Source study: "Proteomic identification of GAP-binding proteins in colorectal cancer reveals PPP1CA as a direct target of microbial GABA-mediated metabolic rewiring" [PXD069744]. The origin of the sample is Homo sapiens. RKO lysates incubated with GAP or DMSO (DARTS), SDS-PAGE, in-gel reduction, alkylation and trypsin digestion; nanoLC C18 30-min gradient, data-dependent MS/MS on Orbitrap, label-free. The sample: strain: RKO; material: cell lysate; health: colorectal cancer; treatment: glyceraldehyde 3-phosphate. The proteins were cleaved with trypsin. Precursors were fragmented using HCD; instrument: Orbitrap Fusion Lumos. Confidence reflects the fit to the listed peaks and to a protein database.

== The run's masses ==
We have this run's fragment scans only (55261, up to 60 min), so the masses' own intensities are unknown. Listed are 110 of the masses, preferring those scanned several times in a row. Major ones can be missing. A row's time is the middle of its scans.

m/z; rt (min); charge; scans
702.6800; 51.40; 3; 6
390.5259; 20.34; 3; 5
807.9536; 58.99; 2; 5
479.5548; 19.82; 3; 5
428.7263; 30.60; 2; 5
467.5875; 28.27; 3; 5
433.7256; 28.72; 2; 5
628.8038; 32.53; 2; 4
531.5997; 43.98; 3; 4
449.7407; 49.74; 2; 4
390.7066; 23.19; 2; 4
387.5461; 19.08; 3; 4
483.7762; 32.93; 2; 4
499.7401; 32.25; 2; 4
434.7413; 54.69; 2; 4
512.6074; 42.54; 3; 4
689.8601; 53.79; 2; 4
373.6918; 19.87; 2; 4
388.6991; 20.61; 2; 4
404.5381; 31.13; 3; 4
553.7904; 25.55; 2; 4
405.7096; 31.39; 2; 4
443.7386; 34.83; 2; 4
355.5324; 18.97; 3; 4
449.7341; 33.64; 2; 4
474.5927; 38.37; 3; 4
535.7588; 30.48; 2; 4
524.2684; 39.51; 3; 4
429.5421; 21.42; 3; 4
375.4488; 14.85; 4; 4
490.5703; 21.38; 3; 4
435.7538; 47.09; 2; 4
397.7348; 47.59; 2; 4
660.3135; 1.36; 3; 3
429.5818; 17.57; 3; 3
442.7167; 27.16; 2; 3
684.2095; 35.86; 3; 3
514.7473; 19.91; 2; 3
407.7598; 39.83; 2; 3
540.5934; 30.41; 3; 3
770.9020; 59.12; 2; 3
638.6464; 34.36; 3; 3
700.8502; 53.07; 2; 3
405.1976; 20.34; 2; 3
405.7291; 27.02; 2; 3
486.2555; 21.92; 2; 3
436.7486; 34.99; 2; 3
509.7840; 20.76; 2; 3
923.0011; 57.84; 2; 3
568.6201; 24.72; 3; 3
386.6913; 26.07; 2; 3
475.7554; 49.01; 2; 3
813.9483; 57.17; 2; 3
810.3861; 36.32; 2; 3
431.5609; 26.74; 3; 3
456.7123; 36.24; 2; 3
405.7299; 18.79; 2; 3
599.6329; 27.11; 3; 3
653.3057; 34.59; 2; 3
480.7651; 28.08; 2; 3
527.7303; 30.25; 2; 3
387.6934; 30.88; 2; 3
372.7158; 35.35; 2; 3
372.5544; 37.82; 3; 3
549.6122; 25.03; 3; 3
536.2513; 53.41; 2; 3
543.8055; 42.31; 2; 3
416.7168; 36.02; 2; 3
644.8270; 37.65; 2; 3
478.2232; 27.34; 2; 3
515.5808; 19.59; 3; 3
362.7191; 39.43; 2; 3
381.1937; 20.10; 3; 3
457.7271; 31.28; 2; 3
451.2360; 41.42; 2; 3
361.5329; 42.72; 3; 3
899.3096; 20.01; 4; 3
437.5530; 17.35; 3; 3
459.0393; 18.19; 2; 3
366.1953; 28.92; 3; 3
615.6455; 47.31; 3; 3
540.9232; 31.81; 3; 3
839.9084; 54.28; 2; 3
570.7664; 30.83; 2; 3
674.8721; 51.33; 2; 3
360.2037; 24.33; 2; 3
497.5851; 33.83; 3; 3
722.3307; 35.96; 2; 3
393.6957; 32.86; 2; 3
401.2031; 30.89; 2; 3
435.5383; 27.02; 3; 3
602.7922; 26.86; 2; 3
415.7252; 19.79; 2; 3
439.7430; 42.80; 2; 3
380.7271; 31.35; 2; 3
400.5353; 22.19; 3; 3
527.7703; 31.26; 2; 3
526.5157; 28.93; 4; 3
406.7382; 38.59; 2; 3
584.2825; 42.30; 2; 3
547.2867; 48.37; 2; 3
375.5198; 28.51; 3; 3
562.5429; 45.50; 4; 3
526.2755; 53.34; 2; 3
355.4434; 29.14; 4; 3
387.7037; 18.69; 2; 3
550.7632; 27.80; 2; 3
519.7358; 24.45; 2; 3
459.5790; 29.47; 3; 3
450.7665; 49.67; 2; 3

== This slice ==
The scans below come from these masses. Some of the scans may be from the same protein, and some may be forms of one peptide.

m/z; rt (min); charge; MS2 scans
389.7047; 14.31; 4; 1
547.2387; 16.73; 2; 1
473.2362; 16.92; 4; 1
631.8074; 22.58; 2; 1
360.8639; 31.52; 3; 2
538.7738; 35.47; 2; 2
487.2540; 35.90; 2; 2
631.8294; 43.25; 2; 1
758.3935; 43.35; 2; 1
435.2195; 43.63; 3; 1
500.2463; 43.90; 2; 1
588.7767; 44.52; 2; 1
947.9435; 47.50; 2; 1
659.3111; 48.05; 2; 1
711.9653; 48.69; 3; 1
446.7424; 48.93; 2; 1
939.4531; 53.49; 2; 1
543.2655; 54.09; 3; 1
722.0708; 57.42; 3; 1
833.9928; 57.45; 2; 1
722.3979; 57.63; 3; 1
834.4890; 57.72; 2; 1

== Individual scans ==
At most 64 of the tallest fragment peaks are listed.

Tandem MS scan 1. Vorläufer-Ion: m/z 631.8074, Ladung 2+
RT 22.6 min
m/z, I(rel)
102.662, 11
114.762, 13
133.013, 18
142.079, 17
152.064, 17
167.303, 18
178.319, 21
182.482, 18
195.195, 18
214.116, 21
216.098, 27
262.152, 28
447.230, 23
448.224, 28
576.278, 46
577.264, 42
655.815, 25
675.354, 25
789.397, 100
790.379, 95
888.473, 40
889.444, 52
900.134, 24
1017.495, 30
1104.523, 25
Best candidate: ASSQVN[Deamidated]VEGQSR
Estimated confidence: likely
Not ruled out: ASSQ[Deamidated]VNVEGQSR, long shot
Identified fragments (best match): 262.152 is y2+, 447.230 is y4+, 576.278 is y5+, 675.354 is y6+, 790.379 is y7+, 889.444 is y8+, 1017.495 is y9+, 1104.523 is y10+, 216.098 is internal-SQ

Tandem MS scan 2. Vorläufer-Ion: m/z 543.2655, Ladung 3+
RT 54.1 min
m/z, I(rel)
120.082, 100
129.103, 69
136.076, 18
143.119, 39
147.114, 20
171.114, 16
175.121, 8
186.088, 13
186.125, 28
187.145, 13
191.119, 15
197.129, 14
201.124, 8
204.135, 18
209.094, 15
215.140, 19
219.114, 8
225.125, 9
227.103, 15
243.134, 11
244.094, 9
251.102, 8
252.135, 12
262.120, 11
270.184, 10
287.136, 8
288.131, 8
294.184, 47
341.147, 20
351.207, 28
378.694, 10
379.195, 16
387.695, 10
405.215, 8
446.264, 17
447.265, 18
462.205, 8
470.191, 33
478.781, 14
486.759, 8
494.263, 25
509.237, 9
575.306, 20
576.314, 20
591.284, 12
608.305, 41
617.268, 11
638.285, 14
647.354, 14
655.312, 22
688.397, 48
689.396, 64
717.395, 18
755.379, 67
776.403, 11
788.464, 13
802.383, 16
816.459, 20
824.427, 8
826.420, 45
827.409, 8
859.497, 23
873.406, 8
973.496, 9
Best candidate: GKPENEFAFNAEFK
Estimated confidence: near certain
Identified fragments: 147.114 is y1+, 294.184 is y2+, 494.263 is y4+, 608.305 is y5+, 755.379 is y6+, 826.420 is y7+, 973.496 is y8+, 186.125 is b2+, 655.312 is b6+, 802.383 is b7+, 873.406 is b8+, 129.103 is y1-H2O+, 405.215 is y3-H2O+, 591.284 is y5-NH3+, 509.237 is b5-NH3+, 638.285 is b6-NH3+, 341.147 is internal-PEN, 462.205 is internal-NEFA, 470.191 is internal-PENE, 120.082 is imm(F)

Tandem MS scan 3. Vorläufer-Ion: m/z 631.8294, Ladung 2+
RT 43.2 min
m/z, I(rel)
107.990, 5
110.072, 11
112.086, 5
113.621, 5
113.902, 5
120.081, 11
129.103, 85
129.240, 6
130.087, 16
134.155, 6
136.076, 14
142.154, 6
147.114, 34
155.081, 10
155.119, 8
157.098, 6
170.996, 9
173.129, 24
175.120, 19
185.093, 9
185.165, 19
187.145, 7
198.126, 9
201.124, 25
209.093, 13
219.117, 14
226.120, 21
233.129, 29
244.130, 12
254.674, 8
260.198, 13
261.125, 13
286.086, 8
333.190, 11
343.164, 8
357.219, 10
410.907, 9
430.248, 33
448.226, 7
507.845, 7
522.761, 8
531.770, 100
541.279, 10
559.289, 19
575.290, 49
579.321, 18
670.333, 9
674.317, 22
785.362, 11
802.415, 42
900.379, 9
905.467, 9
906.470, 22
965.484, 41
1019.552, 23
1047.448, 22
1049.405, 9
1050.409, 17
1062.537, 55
Best candidate: ISPYKDEPWK
Estimated confidence: near certain
Identified fragments: 147.114 is y1+, 333.190 is y2+, 430.248 is y3+, 559.289 is y4+, 674.317 is y5+, 802.415 is y6+, 965.484 is y7+, 1062.537 is y8+, 531.770 is y8++, 575.290 is y9++, 201.124 is b2+, 129.103 is y1-H2O+, 130.087 is y1-NH3+, 541.279 is y4-H2O+, 522.761 is y8-H2O++, 173.129 is a2+, 157.098 is internal-SP-CO, 185.093 is internal-SP, 233.129 is internal-PY-CO, 244.130 is internal-KD, 261.125 is internal-PY, 136.076 is imm(Y)

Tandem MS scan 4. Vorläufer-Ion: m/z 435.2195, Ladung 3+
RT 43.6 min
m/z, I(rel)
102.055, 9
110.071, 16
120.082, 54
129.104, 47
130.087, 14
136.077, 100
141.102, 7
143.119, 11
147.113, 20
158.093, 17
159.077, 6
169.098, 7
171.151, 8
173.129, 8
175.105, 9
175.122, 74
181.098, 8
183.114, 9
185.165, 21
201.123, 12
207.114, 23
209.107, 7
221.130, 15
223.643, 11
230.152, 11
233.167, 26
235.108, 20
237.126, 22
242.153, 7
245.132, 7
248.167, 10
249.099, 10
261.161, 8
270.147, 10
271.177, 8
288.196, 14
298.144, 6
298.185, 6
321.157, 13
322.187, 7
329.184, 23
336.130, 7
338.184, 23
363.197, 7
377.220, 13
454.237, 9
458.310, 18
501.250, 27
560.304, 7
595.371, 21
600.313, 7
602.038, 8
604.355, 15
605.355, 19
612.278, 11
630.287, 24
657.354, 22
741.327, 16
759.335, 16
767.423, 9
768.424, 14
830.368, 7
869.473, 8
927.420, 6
Best candidate: TKFPAEQ[Deamidated]YYR
Estimated confidence: near certain
Identified fragments: 175.122 is y1+, 338.184 is y2+, 501.250 is y3+, 630.287 is y4+, 759.335 is y5+, 830.368 is y6+, 927.420 is y7+, 230.152 is b2+, 377.220 is b3+, 158.093 is y1-NH3+, 321.157 is y2-NH3+, 612.278 is y4-H2O+, 741.327 is y5-H2O+, 102.055 is imm(E), 120.082 is imm(F), 136.077 is imm(Y)

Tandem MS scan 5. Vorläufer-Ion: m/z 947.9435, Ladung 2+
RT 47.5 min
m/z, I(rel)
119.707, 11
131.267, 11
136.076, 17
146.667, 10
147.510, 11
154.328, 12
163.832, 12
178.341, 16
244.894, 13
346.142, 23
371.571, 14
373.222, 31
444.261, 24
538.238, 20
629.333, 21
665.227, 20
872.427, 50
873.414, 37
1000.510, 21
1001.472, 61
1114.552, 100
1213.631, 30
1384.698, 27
Best candidate: EAYM[Oxidation]GNVLQ[Deamidated]GGEGQAPTR
Estimated confidence: very likely
Identified fragments: 373.222 is y3+, 444.261 is y4+, 629.333 is y6+, 872.427 is y9+, 1001.472 is y10+, 1114.552 is y11+, 1213.631 is y12+, 1384.698 is y14+, 346.142 is b3-H2O+, 665.227 is b6-NH3+, 136.076 is imm(Y)

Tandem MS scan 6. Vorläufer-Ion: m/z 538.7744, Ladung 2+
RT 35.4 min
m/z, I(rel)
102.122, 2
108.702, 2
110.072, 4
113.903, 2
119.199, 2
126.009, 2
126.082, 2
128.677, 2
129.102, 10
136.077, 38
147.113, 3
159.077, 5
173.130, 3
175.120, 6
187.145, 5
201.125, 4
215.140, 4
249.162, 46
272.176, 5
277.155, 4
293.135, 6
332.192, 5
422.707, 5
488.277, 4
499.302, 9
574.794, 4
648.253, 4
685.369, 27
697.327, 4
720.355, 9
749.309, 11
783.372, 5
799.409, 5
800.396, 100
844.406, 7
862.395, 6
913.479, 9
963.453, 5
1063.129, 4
Best candidate: none found

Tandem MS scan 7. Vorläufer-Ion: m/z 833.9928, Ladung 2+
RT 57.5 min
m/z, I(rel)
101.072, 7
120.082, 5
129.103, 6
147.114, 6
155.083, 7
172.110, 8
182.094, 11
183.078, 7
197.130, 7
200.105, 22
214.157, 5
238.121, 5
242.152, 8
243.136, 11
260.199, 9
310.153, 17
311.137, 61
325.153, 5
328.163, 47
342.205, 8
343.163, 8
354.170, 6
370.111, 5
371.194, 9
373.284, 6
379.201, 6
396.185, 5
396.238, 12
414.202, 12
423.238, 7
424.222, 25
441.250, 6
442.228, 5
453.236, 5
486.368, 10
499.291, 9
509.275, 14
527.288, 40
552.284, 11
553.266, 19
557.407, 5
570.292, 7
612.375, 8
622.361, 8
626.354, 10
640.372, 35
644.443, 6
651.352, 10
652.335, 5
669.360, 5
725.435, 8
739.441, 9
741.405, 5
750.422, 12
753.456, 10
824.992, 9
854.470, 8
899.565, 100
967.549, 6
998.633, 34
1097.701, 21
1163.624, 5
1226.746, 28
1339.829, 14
Best candidate: QAQIEVVPSASALIIK
Estimated confidence: very likely
Identified fragments: 147.114 is y1+, 260.199 is y2+, 373.284 is y3+, 486.368 is y4+, 557.407 is y5+, 644.443 is y6+, 899.565 is y9+, 998.633 is y10+, 1097.701 is y11+, 1226.746 is y12+, 1339.829 is y13+, 200.105 is b2+, 328.163 is b3+, 441.250 is b4+, 570.292 is b5+, 669.360 is b6+, 129.103 is y1-H2O+, 182.094 is b2-H2O+, 183.078 is b2-NH3+, 310.153 is b3-H2O+, 311.137 is b3-NH3+, 423.238 is b4-H2O+, 424.222 is b4-NH3+, 552.284 is b5-H2O+, 553.266 is b5-NH3+, 651.352 is b6-H2O+, 652.335 is b6-NH3+, 750.422 is b7-H2O+, 1163.624 is b12-H2O+, 101.072 is a1+, 172.110 is a2+, 824.992 is precursor-H2O++, 197.130 is internal-VP, 214.157 is internal-QI-CO, 242.152 is internal-QI, 243.136 is internal-IE, 342.205 is internal-IEV, 343.163 is internal-PSAS, 371.194 is internal-QIE, 414.202 is internal-PSASA, 527.288 is internal-PSASAL

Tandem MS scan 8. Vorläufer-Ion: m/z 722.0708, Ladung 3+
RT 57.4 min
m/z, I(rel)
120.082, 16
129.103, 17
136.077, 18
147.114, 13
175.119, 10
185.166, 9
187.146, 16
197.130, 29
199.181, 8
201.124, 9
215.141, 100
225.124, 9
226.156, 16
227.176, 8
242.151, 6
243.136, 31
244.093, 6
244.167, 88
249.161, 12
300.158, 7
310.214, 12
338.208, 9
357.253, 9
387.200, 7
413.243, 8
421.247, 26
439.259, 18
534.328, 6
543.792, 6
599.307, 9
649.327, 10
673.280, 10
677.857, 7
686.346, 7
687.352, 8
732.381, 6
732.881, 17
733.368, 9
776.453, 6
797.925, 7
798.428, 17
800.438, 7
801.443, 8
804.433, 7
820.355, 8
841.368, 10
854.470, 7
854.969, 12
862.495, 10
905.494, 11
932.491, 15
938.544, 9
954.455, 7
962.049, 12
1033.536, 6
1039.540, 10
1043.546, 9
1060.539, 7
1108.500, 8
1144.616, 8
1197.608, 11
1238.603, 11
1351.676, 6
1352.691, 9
Best candidate: EILTLLQGVHQGAGFQDIPK
Estimated confidence: near certain
Identified fragments: 147.114 is y1+, 244.167 is y2+, 357.253 is y3+, 804.433 is y7+, 932.491 is y9+, 1197.608 is y11+, 599.307 is y11++, 797.925 is y15++, 854.470 is y16++, 243.136 is b2+, 129.103 is y1-H2O+, 226.156 is y2-H2O+, 732.381 is y14-H2O++, 225.124 is b2-H2O+, 338.208 is b3-H2O+, 439.259 is b4-H2O+, 215.141 is a2+, 199.181 is internal-IL-CO, 227.176 is internal-IL, 242.151 is internal-LQ, 244.093 is internal-QD, 120.082 is imm(F), 854.969 is y16++ 13C

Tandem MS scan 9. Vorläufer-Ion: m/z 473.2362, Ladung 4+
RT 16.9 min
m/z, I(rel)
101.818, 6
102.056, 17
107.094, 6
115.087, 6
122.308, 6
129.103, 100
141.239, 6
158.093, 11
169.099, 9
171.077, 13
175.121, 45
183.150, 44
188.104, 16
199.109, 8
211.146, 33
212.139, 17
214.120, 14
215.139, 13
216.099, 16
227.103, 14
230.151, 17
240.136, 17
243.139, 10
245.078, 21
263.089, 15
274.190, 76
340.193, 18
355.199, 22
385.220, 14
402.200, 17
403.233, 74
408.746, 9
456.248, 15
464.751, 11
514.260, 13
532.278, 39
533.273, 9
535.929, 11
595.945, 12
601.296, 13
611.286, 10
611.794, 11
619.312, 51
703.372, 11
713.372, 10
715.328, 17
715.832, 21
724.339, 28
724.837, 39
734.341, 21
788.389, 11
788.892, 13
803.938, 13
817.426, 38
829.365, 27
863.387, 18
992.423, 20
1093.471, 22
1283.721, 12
Best candidate: VNTKPEKTEEDSEEVR
Estimated confidence: near certain
Identified fragments: 175.121 is y1+, 274.190 is y2+, 403.233 is y3+, 532.278 is y4+, 619.312 is y5+, 734.341 is y6+, 863.387 is y7+, 992.423 is y8+, 1093.471 is y9+, 611.286 is y10++, 724.339 is y12++, 788.389 is y13++, 214.120 is b2+, 158.093 is y1-NH3+, 385.220 is y3-H2O+, 514.260 is y4-H2O+, 601.296 is y5-H2O+, 715.328 is y12-H2O++, 715.832 is y12-NH3++, 188.104 is internal-NT-CO, 199.109 is internal-PE-CO, 212.139 is internal-TK-H2O, 216.099 is internal-NT, 227.103 is internal-PE, 230.151 is internal-TK, 245.078 is internal-ED, 355.199 is internal-KPE, 456.248 is internal-TKPE, 102.056 is imm(E), 724.837 is y12++ 13C, 788.892 is y13++ 13C

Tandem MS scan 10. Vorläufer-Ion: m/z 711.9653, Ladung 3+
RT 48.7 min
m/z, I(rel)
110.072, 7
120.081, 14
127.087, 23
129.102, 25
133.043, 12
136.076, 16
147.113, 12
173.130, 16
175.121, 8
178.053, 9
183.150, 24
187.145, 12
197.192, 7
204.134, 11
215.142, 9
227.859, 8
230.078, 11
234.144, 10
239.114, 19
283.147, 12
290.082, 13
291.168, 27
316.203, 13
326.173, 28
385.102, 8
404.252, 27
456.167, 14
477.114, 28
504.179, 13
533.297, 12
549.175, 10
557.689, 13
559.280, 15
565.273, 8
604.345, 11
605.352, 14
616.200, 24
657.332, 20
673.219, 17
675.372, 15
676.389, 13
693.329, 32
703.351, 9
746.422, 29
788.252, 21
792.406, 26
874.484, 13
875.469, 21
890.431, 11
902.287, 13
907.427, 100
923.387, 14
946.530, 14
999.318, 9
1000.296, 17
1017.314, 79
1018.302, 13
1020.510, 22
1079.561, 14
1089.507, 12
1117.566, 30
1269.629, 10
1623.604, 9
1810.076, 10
Best candidate: HTGC[Carbamidomethyl]C[Carbamidomethyl]GDNDPIDVC[Carbamidomethyl]EIGSK
Estimated confidence: near certain
Identified fragments: 147.113 is y1+, 234.144 is y2+, 291.168 is y3+, 404.252 is y4+, 533.297 is y5+, 693.329 is y6+, 792.406 is y7+, 907.427 is y8+, 1020.510 is y9+, 1117.566 is y10+, 559.280 is y10++, 239.114 is b2+, 456.167 is b4+, 616.200 is b5+, 673.219 is b6+, 788.252 is b7+, 902.287 is b8+, 1017.314 is b9+, 557.689 is b10++, 129.102 is y1-H2O+, 999.318 is b9-H2O+, 1000.296 is b9-NH3+, 549.175 is b10-NH3++, 230.078 is internal-DN, 290.082 is internal-C[Carbamidomethyl]E, 326.173 is internal-DPI, 504.179 is internal-DVC[Carbamidomethyl]E, 110.072 is imm(H), 133.043 is imm(C(cam))

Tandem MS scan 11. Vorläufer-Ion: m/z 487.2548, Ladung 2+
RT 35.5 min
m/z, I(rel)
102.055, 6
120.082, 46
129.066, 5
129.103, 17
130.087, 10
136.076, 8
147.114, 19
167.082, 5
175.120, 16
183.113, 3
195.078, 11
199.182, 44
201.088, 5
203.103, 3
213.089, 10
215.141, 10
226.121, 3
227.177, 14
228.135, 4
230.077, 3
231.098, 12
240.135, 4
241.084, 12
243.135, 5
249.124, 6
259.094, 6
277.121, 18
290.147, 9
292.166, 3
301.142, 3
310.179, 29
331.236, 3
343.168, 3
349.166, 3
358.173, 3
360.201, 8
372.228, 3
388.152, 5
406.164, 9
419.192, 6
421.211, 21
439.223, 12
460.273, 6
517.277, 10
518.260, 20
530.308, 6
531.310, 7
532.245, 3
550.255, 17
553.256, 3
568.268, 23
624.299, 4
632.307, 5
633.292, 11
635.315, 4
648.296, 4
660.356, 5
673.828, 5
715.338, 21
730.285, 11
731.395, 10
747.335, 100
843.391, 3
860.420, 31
Best candidate: ILNDVQ[Deamidated]DR
Estimated confidence: near certain
Identified fragments: 175.120 is y1+, 290.147 is y2+, 419.192 is y3+, 518.260 is y4+, 633.292 is y5+, 747.335 is y6+, 860.420 is y7+, 227.177 is b2+, 843.391 is y7-NH3+, 439.223 is b4-NH3+, 199.182 is a2+

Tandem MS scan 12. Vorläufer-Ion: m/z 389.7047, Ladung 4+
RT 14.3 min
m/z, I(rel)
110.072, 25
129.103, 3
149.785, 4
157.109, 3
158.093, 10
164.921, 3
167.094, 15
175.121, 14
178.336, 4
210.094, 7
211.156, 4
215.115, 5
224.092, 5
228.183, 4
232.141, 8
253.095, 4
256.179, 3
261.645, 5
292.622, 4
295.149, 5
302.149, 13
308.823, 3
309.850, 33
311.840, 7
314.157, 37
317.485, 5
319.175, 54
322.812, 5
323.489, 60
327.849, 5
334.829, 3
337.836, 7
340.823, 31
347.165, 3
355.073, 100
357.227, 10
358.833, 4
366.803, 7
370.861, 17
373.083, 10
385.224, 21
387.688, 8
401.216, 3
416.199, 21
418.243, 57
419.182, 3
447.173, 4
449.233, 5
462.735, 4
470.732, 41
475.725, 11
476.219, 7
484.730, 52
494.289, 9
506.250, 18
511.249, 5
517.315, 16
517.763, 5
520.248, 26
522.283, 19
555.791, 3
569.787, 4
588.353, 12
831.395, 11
Best candidate: RVEHHD[Carbamidomethyl]HAVVSGR
Estimated confidence: toss-up
Not ruled out: RVEHH[Carbamidomethyl]DHAVVSGR, long shot; RVEHHDH[Carbamidomethyl]AVVSGR, long shot
Identified fragments (best match): 175.121 is y1+, 232.141 is y2+, 319.175 is y3+, 418.243 is y4+, 517.315 is y5+, 588.353 is y6+, 449.233 is y8++, 517.763 is y9++, 256.179 is b2+, 385.224 is b3+, 522.283 is b4+, 261.645 is b4++, 831.395 is b6+, 416.199 is b6++, 484.730 is b7++, 323.489 is b7+++, 520.248 is b8++, 347.165 is b8+++, 569.787 is b9++, 157.109 is y1-H2O+, 158.093 is y1-NH3+, 215.115 is y2-NH3+, 302.149 is y3-NH3+, 401.216 is y4-NH3+, 475.725 is b7-H2O++, 476.219 is b7-NH3++, 511.249 is b8-H2O++, 228.183 is a2+, 357.227 is a3+, 494.289 is a4+, 110.072 is imm(H)

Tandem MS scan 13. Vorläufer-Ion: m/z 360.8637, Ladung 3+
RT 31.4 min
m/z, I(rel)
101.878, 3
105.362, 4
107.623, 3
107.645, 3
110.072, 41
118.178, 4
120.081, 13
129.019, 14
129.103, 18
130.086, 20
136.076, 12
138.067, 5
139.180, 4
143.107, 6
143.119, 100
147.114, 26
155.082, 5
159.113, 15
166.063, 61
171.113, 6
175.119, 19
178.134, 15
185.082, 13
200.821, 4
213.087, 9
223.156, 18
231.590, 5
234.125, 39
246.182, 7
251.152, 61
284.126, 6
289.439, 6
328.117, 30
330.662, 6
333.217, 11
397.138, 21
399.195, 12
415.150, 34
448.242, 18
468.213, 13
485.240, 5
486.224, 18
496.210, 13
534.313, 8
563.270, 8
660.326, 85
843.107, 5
Best candidate: GLIHPDDSVK
Estimated confidence: near certain
Identified fragments: 147.114 is y1+, 246.182 is y2+, 333.217 is y3+, 448.242 is y4+, 563.270 is y5+, 660.326 is y6+, 330.662 is y6++, 399.195 is y7++, 171.113 is b2+, 129.103 is y1-H2O+, 130.086 is y1-NH3+, 143.119 is a2+, 213.087 is internal-PD, 223.156 is internal-IH-CO, 251.152 is internal-IH, 328.117 is internal-PDD, 415.150 is internal-PDDS, 110.072 is imm(H)

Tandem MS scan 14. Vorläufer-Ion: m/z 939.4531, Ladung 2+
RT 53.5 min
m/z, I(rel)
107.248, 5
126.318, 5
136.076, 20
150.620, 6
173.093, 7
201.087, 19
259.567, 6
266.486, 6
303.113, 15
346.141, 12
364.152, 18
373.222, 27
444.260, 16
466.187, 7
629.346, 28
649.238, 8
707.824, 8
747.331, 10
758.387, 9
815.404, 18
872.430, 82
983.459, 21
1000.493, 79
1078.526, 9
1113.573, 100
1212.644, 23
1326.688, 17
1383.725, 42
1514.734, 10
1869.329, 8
Relative to scan 5, the neutral mass is about 16.98 Da lighter. Shared peaks include that scan's y3+, y4+, y6+ and y9+.
Best candidate: EAYMGNVLQGGEGQAPTR
Estimated confidence: near certain
Identified fragments: 373.222 is y3+, 444.260 is y4+, 629.346 is y6+, 758.387 is y7+, 815.404 is y8+, 872.430 is y9+, 1000.493 is y10+, 1113.573 is y11+, 1212.644 is y12+, 1326.688 is y13+, 1383.725 is y14+, 1514.734 is y15+, 201.087 is b2+, 364.152 is b3+, 983.459 is y10-NH3+, 346.141 is b3-H2O+, 649.238 is b6-NH3+, 173.093 is a2+, 303.113 is internal-MGN, 136.076 is imm(Y)

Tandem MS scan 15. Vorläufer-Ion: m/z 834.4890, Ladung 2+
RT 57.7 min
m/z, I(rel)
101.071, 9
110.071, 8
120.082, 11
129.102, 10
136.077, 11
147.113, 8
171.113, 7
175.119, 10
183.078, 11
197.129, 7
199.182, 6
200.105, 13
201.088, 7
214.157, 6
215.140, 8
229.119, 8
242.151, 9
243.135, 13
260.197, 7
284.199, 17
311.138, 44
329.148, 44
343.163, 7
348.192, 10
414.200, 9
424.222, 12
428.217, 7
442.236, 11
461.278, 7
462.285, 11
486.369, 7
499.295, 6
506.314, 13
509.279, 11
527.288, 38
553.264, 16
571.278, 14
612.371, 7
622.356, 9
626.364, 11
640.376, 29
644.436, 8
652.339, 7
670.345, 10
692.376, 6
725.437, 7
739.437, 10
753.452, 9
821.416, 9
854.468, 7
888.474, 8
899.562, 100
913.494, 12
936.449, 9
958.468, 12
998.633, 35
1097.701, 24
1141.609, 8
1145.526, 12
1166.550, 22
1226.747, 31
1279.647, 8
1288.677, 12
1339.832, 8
Compared with scan 7, the neutral mass is about 0.99 Da heavier. Shared peaks include scan 7's y2+, y4+, y6+, y9+, y10+, y11+, y12+ and y13+. Shifted by that mass: that scan's b3+ to 329.148, b4+ to 442.236, b5+ to 571.278, b6+ to 670.345.
Best candidate: Q[Deamidated]AQIEVVPSASALIIK
Estimated confidence: near certain
Identified fragments: 147.113 is y1+, 260.197 is y2+, 486.369 is y4+, 644.436 is y6+, 899.562 is y9+, 998.633 is y10+, 1097.701 is y11+, 1226.747 is y12+, 1339.832 is y13+, 201.088 is b2+, 329.148 is b3+, 442.236 is b4+, 571.278 is b5+, 670.345 is b6+, 129.102 is y1-H2O+, 725.437 is y14-H2O++, 183.078 is b2-H2O+, 311.138 is b3-H2O+, 424.222 is b4-H2O+, 553.264 is b5-H2O+, 652.339 is b6-H2O+, 197.129 is internal-VP, 200.105 is internal-AQ, 214.157 is internal-QI-CO, 215.140 is internal-IE-CO, 229.119 is internal-EV, 242.151 is internal-QI, 243.135 is internal-IE, 343.163 is internal-PSAS, 414.200 is internal-PSASA, 527.288 is internal-PSASAL, 101.071 is imm(Q)

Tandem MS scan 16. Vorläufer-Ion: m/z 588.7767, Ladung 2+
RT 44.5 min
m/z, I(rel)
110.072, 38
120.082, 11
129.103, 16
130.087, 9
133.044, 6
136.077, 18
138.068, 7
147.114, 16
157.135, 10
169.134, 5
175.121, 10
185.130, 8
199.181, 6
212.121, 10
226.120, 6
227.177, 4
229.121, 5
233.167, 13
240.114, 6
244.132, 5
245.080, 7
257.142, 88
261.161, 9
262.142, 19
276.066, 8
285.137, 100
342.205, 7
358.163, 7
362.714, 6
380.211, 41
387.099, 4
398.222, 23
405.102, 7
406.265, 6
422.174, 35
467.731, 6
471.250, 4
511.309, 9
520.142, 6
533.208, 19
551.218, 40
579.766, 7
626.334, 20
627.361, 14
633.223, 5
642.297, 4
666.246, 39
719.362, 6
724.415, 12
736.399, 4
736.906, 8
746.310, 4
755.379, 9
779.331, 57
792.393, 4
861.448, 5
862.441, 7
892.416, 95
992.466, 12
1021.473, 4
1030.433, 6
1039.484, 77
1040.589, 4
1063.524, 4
Best candidate: HFILDEC[Carbamidomethyl]DK
Estimated confidence: near certain
Identified fragments: 147.114 is y1+, 262.142 is y2+, 422.174 is y3+, 551.218 is y4+, 666.246 is y5+, 779.331 is y6+, 892.416 is y7+, 1039.484 is y8+, 285.137 is b2+, 398.222 is b3+, 511.309 is b4+, 626.334 is b5+, 755.379 is b6+, 1030.433 is b8+, 129.103 is y1-H2O+, 130.087 is y1-NH3+, 244.132 is y2-H2O+, 533.208 is y4-H2O+, 1021.473 is y8-H2O+, 380.211 is b3-H2O+, 257.142 is a2+, 579.766 is precursor-H2O++, 199.181 is internal-IL-CO, 227.177 is internal-IL, 229.121 is internal-LD, 233.167 is internal-FI-CO, 245.080 is internal-DE, 261.161 is internal-FI, 276.066 is internal-C[Carbamidomethyl]D, 342.205 is internal-ILD, 358.163 is internal-LDE, 471.250 is internal-ILDE, 520.142 is internal-DEC[Carbamidomethyl]D, 110.072 is imm(H), 120.082 is imm(F), 133.044 is imm(C(cam))

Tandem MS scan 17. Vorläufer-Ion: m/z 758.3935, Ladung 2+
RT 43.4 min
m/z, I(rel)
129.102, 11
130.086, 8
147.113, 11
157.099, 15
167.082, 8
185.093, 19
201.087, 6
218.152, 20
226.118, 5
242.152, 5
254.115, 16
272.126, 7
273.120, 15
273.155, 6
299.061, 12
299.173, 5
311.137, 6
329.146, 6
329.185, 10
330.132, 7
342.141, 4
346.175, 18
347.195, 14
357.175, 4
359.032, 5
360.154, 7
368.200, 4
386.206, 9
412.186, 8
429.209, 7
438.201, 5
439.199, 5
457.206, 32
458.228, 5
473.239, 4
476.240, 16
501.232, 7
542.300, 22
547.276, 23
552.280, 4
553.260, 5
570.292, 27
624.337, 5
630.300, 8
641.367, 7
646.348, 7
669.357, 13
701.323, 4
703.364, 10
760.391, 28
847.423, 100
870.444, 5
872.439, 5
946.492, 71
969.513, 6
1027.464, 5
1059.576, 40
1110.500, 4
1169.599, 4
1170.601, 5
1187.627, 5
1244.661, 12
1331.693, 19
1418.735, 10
Best candidate: PSSGQLVSGGVAEEAK
Estimated confidence: near certain
Identified fragments: 147.113 is y1+, 218.152 is y2+, 347.195 is y3+, 476.240 is y4+, 547.276 is y5+, 646.348 is y6+, 703.364 is y7+, 760.391 is y8+, 847.423 is y9+, 946.492 is y10+, 1059.576 is y11+, 1187.627 is y12+, 1244.661 is y13+, 1331.693 is y14+, 1418.735 is y15+, 185.093 is b2+, 272.126 is b3+, 329.146 is b4+, 457.206 is b5+, 570.292 is b6+, 669.357 is b7+, 870.444 is b10+, 969.513 is b11+, 1169.599 is b13+, 129.102 is y1-H2O+, 130.086 is y1-NH3+, 329.185 is y3-H2O+, 458.228 is y4-H2O+, 1170.601 is y12-NH3+, 167.082 is b2-H2O+, 254.115 is b3-H2O+, 311.137 is b4-H2O+, 439.199 is b5-H2O+, 552.280 is b6-H2O+, 553.260 is b6-NH3+, 157.099 is a2+, 429.209 is a5+, 542.300 is a6+, 641.367 is a7+, 201.087 is internal-AE, 242.152 is internal-QL, 273.120 is internal-SGQ, 299.173 is internal-GQL, 330.132 is internal-AEE, 360.154 is internal-SSGQ, 386.206 is internal-SGQL

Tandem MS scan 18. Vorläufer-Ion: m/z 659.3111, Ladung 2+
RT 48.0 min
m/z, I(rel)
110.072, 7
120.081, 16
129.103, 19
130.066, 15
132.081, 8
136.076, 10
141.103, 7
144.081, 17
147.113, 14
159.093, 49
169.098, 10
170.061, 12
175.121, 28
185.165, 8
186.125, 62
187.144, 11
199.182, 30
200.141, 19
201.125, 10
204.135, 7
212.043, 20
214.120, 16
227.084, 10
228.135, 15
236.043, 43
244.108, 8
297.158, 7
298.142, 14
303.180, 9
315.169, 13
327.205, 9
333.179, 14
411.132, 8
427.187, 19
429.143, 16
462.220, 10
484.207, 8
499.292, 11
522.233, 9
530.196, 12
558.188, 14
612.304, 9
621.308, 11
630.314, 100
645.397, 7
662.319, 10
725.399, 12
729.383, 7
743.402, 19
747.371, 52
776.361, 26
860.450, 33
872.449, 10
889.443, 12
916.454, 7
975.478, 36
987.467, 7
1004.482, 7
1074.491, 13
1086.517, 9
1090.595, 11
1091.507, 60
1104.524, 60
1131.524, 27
Best candidate: WGSN[Deamidated]ELPAEEGK
Estimated confidence: very likely
Identified fragments: 147.113 is y1+, 204.135 is y2+, 333.179 is y3+, 462.220 is y4+, 630.314 is y6+, 743.402 is y7+, 872.449 is y8+, 987.467 is y9+, 1074.491 is y10+, 1131.524 is y11+, 244.108 is b2+, 129.103 is y1-H2O+, 186.125 is y2-H2O+, 315.169 is y3-H2O+, 612.304 is y6-H2O+, 429.143 is b4-NH3+, 558.188 is b5-NH3+, 298.142 is internal-PAE, 427.187 is internal-PAEE, 484.207 is internal-PAEEG, 159.093 is imm(W)

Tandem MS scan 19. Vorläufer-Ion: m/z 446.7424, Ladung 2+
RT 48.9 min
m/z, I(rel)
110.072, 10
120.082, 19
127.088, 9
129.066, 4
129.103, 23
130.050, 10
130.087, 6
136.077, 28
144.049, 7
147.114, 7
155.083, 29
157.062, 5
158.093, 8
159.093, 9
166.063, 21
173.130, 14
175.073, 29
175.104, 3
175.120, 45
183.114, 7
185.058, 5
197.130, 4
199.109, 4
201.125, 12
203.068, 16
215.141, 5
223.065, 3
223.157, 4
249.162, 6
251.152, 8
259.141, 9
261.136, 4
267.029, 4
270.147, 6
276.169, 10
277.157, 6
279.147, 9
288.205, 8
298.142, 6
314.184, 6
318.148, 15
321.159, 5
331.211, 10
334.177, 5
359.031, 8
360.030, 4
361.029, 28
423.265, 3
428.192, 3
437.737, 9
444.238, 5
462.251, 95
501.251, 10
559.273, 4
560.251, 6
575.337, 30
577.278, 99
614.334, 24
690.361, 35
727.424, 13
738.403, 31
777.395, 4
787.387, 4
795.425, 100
Best candidate: PGYLMGVR
Estimated confidence: near certain
Identified fragments: 175.120 is y1+, 331.211 is y3+, 462.251 is y4+, 575.337 is y5+, 738.403 is y6+, 795.425 is y7+, 155.083 is b2+, 318.148 is b3+, 158.093 is y1-NH3+, 314.184 is y3-NH3+, 127.088 is a2+, 437.737 is precursor-H2O++, 249.162 is internal-YL-CO, 277.157 is internal-YL, 334.177 is internal-GYL, 136.077 is imm(Y)

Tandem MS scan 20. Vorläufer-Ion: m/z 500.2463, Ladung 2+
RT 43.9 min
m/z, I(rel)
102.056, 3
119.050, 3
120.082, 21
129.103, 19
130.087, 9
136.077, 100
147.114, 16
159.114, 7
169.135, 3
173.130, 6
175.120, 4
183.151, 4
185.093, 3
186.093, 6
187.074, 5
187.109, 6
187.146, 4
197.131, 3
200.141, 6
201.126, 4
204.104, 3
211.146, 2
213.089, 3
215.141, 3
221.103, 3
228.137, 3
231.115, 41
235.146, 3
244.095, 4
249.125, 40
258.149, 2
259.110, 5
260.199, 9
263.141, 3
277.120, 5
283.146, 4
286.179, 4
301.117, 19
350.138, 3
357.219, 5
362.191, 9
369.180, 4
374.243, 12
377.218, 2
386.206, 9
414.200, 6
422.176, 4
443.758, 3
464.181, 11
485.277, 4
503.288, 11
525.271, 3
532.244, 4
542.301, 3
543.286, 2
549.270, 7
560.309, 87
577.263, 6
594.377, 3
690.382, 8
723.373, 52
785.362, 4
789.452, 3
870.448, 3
Best candidate: EFYGENIK
Estimated confidence: near certain
Identified fragments: 147.114 is y1+, 260.199 is y2+, 374.243 is y3+, 503.288 is y4+, 560.309 is y5+, 723.373 is y6+, 362.191 is y6++, 870.448 is y7+, 277.120 is b2+, 129.103 is y1-H2O+, 130.087 is y1-NH3+, 357.219 is y3-NH3+, 485.277 is y4-H2O+, 542.301 is y5-H2O+, 543.286 is y5-NH3+, 259.110 is b2-H2O+, 422.176 is b3-H2O+, 102.056 is a1+, 249.125 is a2+, 187.074 is internal-GE, 200.141 is internal-NI-CO, 228.137 is internal-NI, 244.095 is internal-EN, 301.117 is internal-GEN, 350.138 is internal-YGE, 414.200 is internal-GENI, 464.181 is internal-YGEN, 120.082 is imm(F), 136.077 is imm(Y)

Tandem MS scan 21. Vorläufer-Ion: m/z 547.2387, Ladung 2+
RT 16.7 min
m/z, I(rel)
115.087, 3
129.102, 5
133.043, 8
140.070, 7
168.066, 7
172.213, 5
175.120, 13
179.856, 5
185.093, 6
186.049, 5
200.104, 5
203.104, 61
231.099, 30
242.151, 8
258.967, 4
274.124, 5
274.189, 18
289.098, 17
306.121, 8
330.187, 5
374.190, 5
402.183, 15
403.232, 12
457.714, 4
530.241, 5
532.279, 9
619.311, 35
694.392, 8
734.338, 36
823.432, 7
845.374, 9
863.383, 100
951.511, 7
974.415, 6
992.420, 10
Relative to scan 9, the neutral mass is about 796.45 Da lighter. The peaks in common include scan 9's y1+, y2+, y3+, y4+, y5+, y6+, y7+ and y8+.
Best candidate: TEEDSEEVR
Estimated confidence: near certain
Identified fragments: 175.120 is y1+, 274.189 is y2+, 403.232 is y3+, 532.279 is y4+, 619.311 is y5+, 734.338 is y6+, 863.383 is y7+, 992.420 is y8+, 231.099 is b2+, 845.374 is y7-H2O+, 974.415 is y8-H2O+, 203.104 is a2+

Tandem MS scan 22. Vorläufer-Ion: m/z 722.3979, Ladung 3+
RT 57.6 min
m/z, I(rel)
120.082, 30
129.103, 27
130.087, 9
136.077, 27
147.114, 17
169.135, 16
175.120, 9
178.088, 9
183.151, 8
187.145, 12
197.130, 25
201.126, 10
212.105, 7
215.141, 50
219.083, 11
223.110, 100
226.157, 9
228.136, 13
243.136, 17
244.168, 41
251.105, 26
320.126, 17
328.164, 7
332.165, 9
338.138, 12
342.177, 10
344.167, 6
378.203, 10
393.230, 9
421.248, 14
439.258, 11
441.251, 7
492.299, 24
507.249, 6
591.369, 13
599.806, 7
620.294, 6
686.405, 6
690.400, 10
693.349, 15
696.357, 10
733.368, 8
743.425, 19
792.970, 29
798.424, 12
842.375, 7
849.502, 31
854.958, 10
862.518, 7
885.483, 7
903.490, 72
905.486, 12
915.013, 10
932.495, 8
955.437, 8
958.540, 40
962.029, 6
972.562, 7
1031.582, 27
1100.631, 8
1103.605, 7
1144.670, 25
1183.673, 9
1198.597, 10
Relative to scan 8, this peptide measures about 0.98 Da heavier. Recurring here: that scan's b2+, y1+, y2+ and y9+. Shifted by that mass, divided by the ion's charge: scan 8's y11+ to 1198.597, y11++ to 599.806, y15++ to 798.424, y16++ to 854.958.
Best candidate: EILTLLQGVHQ[Deamidated]GAGFQDIPK
Estimated confidence: very likely
Identified fragments: 147.114 is y1+, 244.168 is y2+, 932.495 is y9+, 1198.597 is y11+, 599.806 is y11++, 798.424 is y15++, 854.958 is y16++, 905.486 is y17++, 962.029 is y18++, 243.136 is b2+, 129.103 is y1-H2O+, 130.087 is y1-NH3+, 226.157 is y2-H2O+, 733.368 is y14-NH3++, 439.258 is b4-H2O+, 215.141 is a2+, 120.082 is imm(F)

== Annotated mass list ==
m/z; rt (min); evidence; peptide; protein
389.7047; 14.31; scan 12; RVEHHD[Carbamidomethyl]HAVVSGR (only a guess); AIFM1, if the peptide is right
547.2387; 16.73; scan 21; TEEDSEEVR; CDC37
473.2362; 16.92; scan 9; VNTKPEKTEEDSEEVR; CDC37
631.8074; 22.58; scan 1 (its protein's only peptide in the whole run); ASSQVN[Deamidated]VEGQSR (site uncertain); RGS10 (rests on one peptide)
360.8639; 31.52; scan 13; GLIHPDDSVK; PSMD5
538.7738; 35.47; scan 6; not assigned; -
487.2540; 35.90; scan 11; ILNDVQ[Deamidated]DR; DDX39B (or a close relative)
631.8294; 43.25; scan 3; ISPYKDEPWK; MRPS18B
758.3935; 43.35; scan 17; PSSGQLVSGGVAEEAK; RIDA
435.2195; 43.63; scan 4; TKFPAEQ[Deamidated]YYR; TSN
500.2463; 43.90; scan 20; EFYGENIK; ALDH3A2
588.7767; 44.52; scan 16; HFILDEC[Carbamidomethyl]DK; DDX39B
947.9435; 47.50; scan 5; EAYM[Oxidation]GNVLQ[Deamidated]GGEGQAPTR; ACAT1
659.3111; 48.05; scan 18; WGSN[Deamidated]ELPAEEGK; ATP2A2
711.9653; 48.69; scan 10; HTGC[Carbamidomethyl]C[Carbamidomethyl]GDNDPIDVC[Carbamidomethyl]EIGSK; PPA1
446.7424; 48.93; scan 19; PGYLMGVR; OAT
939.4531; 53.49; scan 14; EAYMGNVLQGGEGQAPTR; ACAT1
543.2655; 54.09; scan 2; GKPENEFAFNAEFK; PPA1
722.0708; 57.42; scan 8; EILTLLQGVHQGAGFQDIPK; TSN
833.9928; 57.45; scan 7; QAQIEVVPSASALIIK; RPL12
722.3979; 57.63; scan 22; EILTLLQGVHQ[Deamidated]GAGFQDIPK; TSN
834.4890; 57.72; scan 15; Q[Deamidated]AQIEVVPSASALIIK; RPL12

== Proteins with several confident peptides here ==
- Scans 2 and 10: 2 peptides of Inorganic pyrophosphatase (PPA1, Q15181). These scans cover residues 110-128 and 198-211 of its 289 residues.
- Scans 4, 8 and 22: 2 peptides of Translin (TSN, Q15631). These scans cover residues 37-56 and 77-86 of its 228 residues.
- Scans 9 and 21: 2 peptides of Hsp90 co-chaperone Cdc37 (CDC37, Q16543). These scans cover residues 129-144 of its 378 residues.
- Scans 11 and 16: 2 peptides of Spliceosome RNA helicase DDX39B (DDX39B, Q13838). These scans cover residues 192-200 and 399-406 of its 428 residues. 1 of the peptides could also come from a close relative.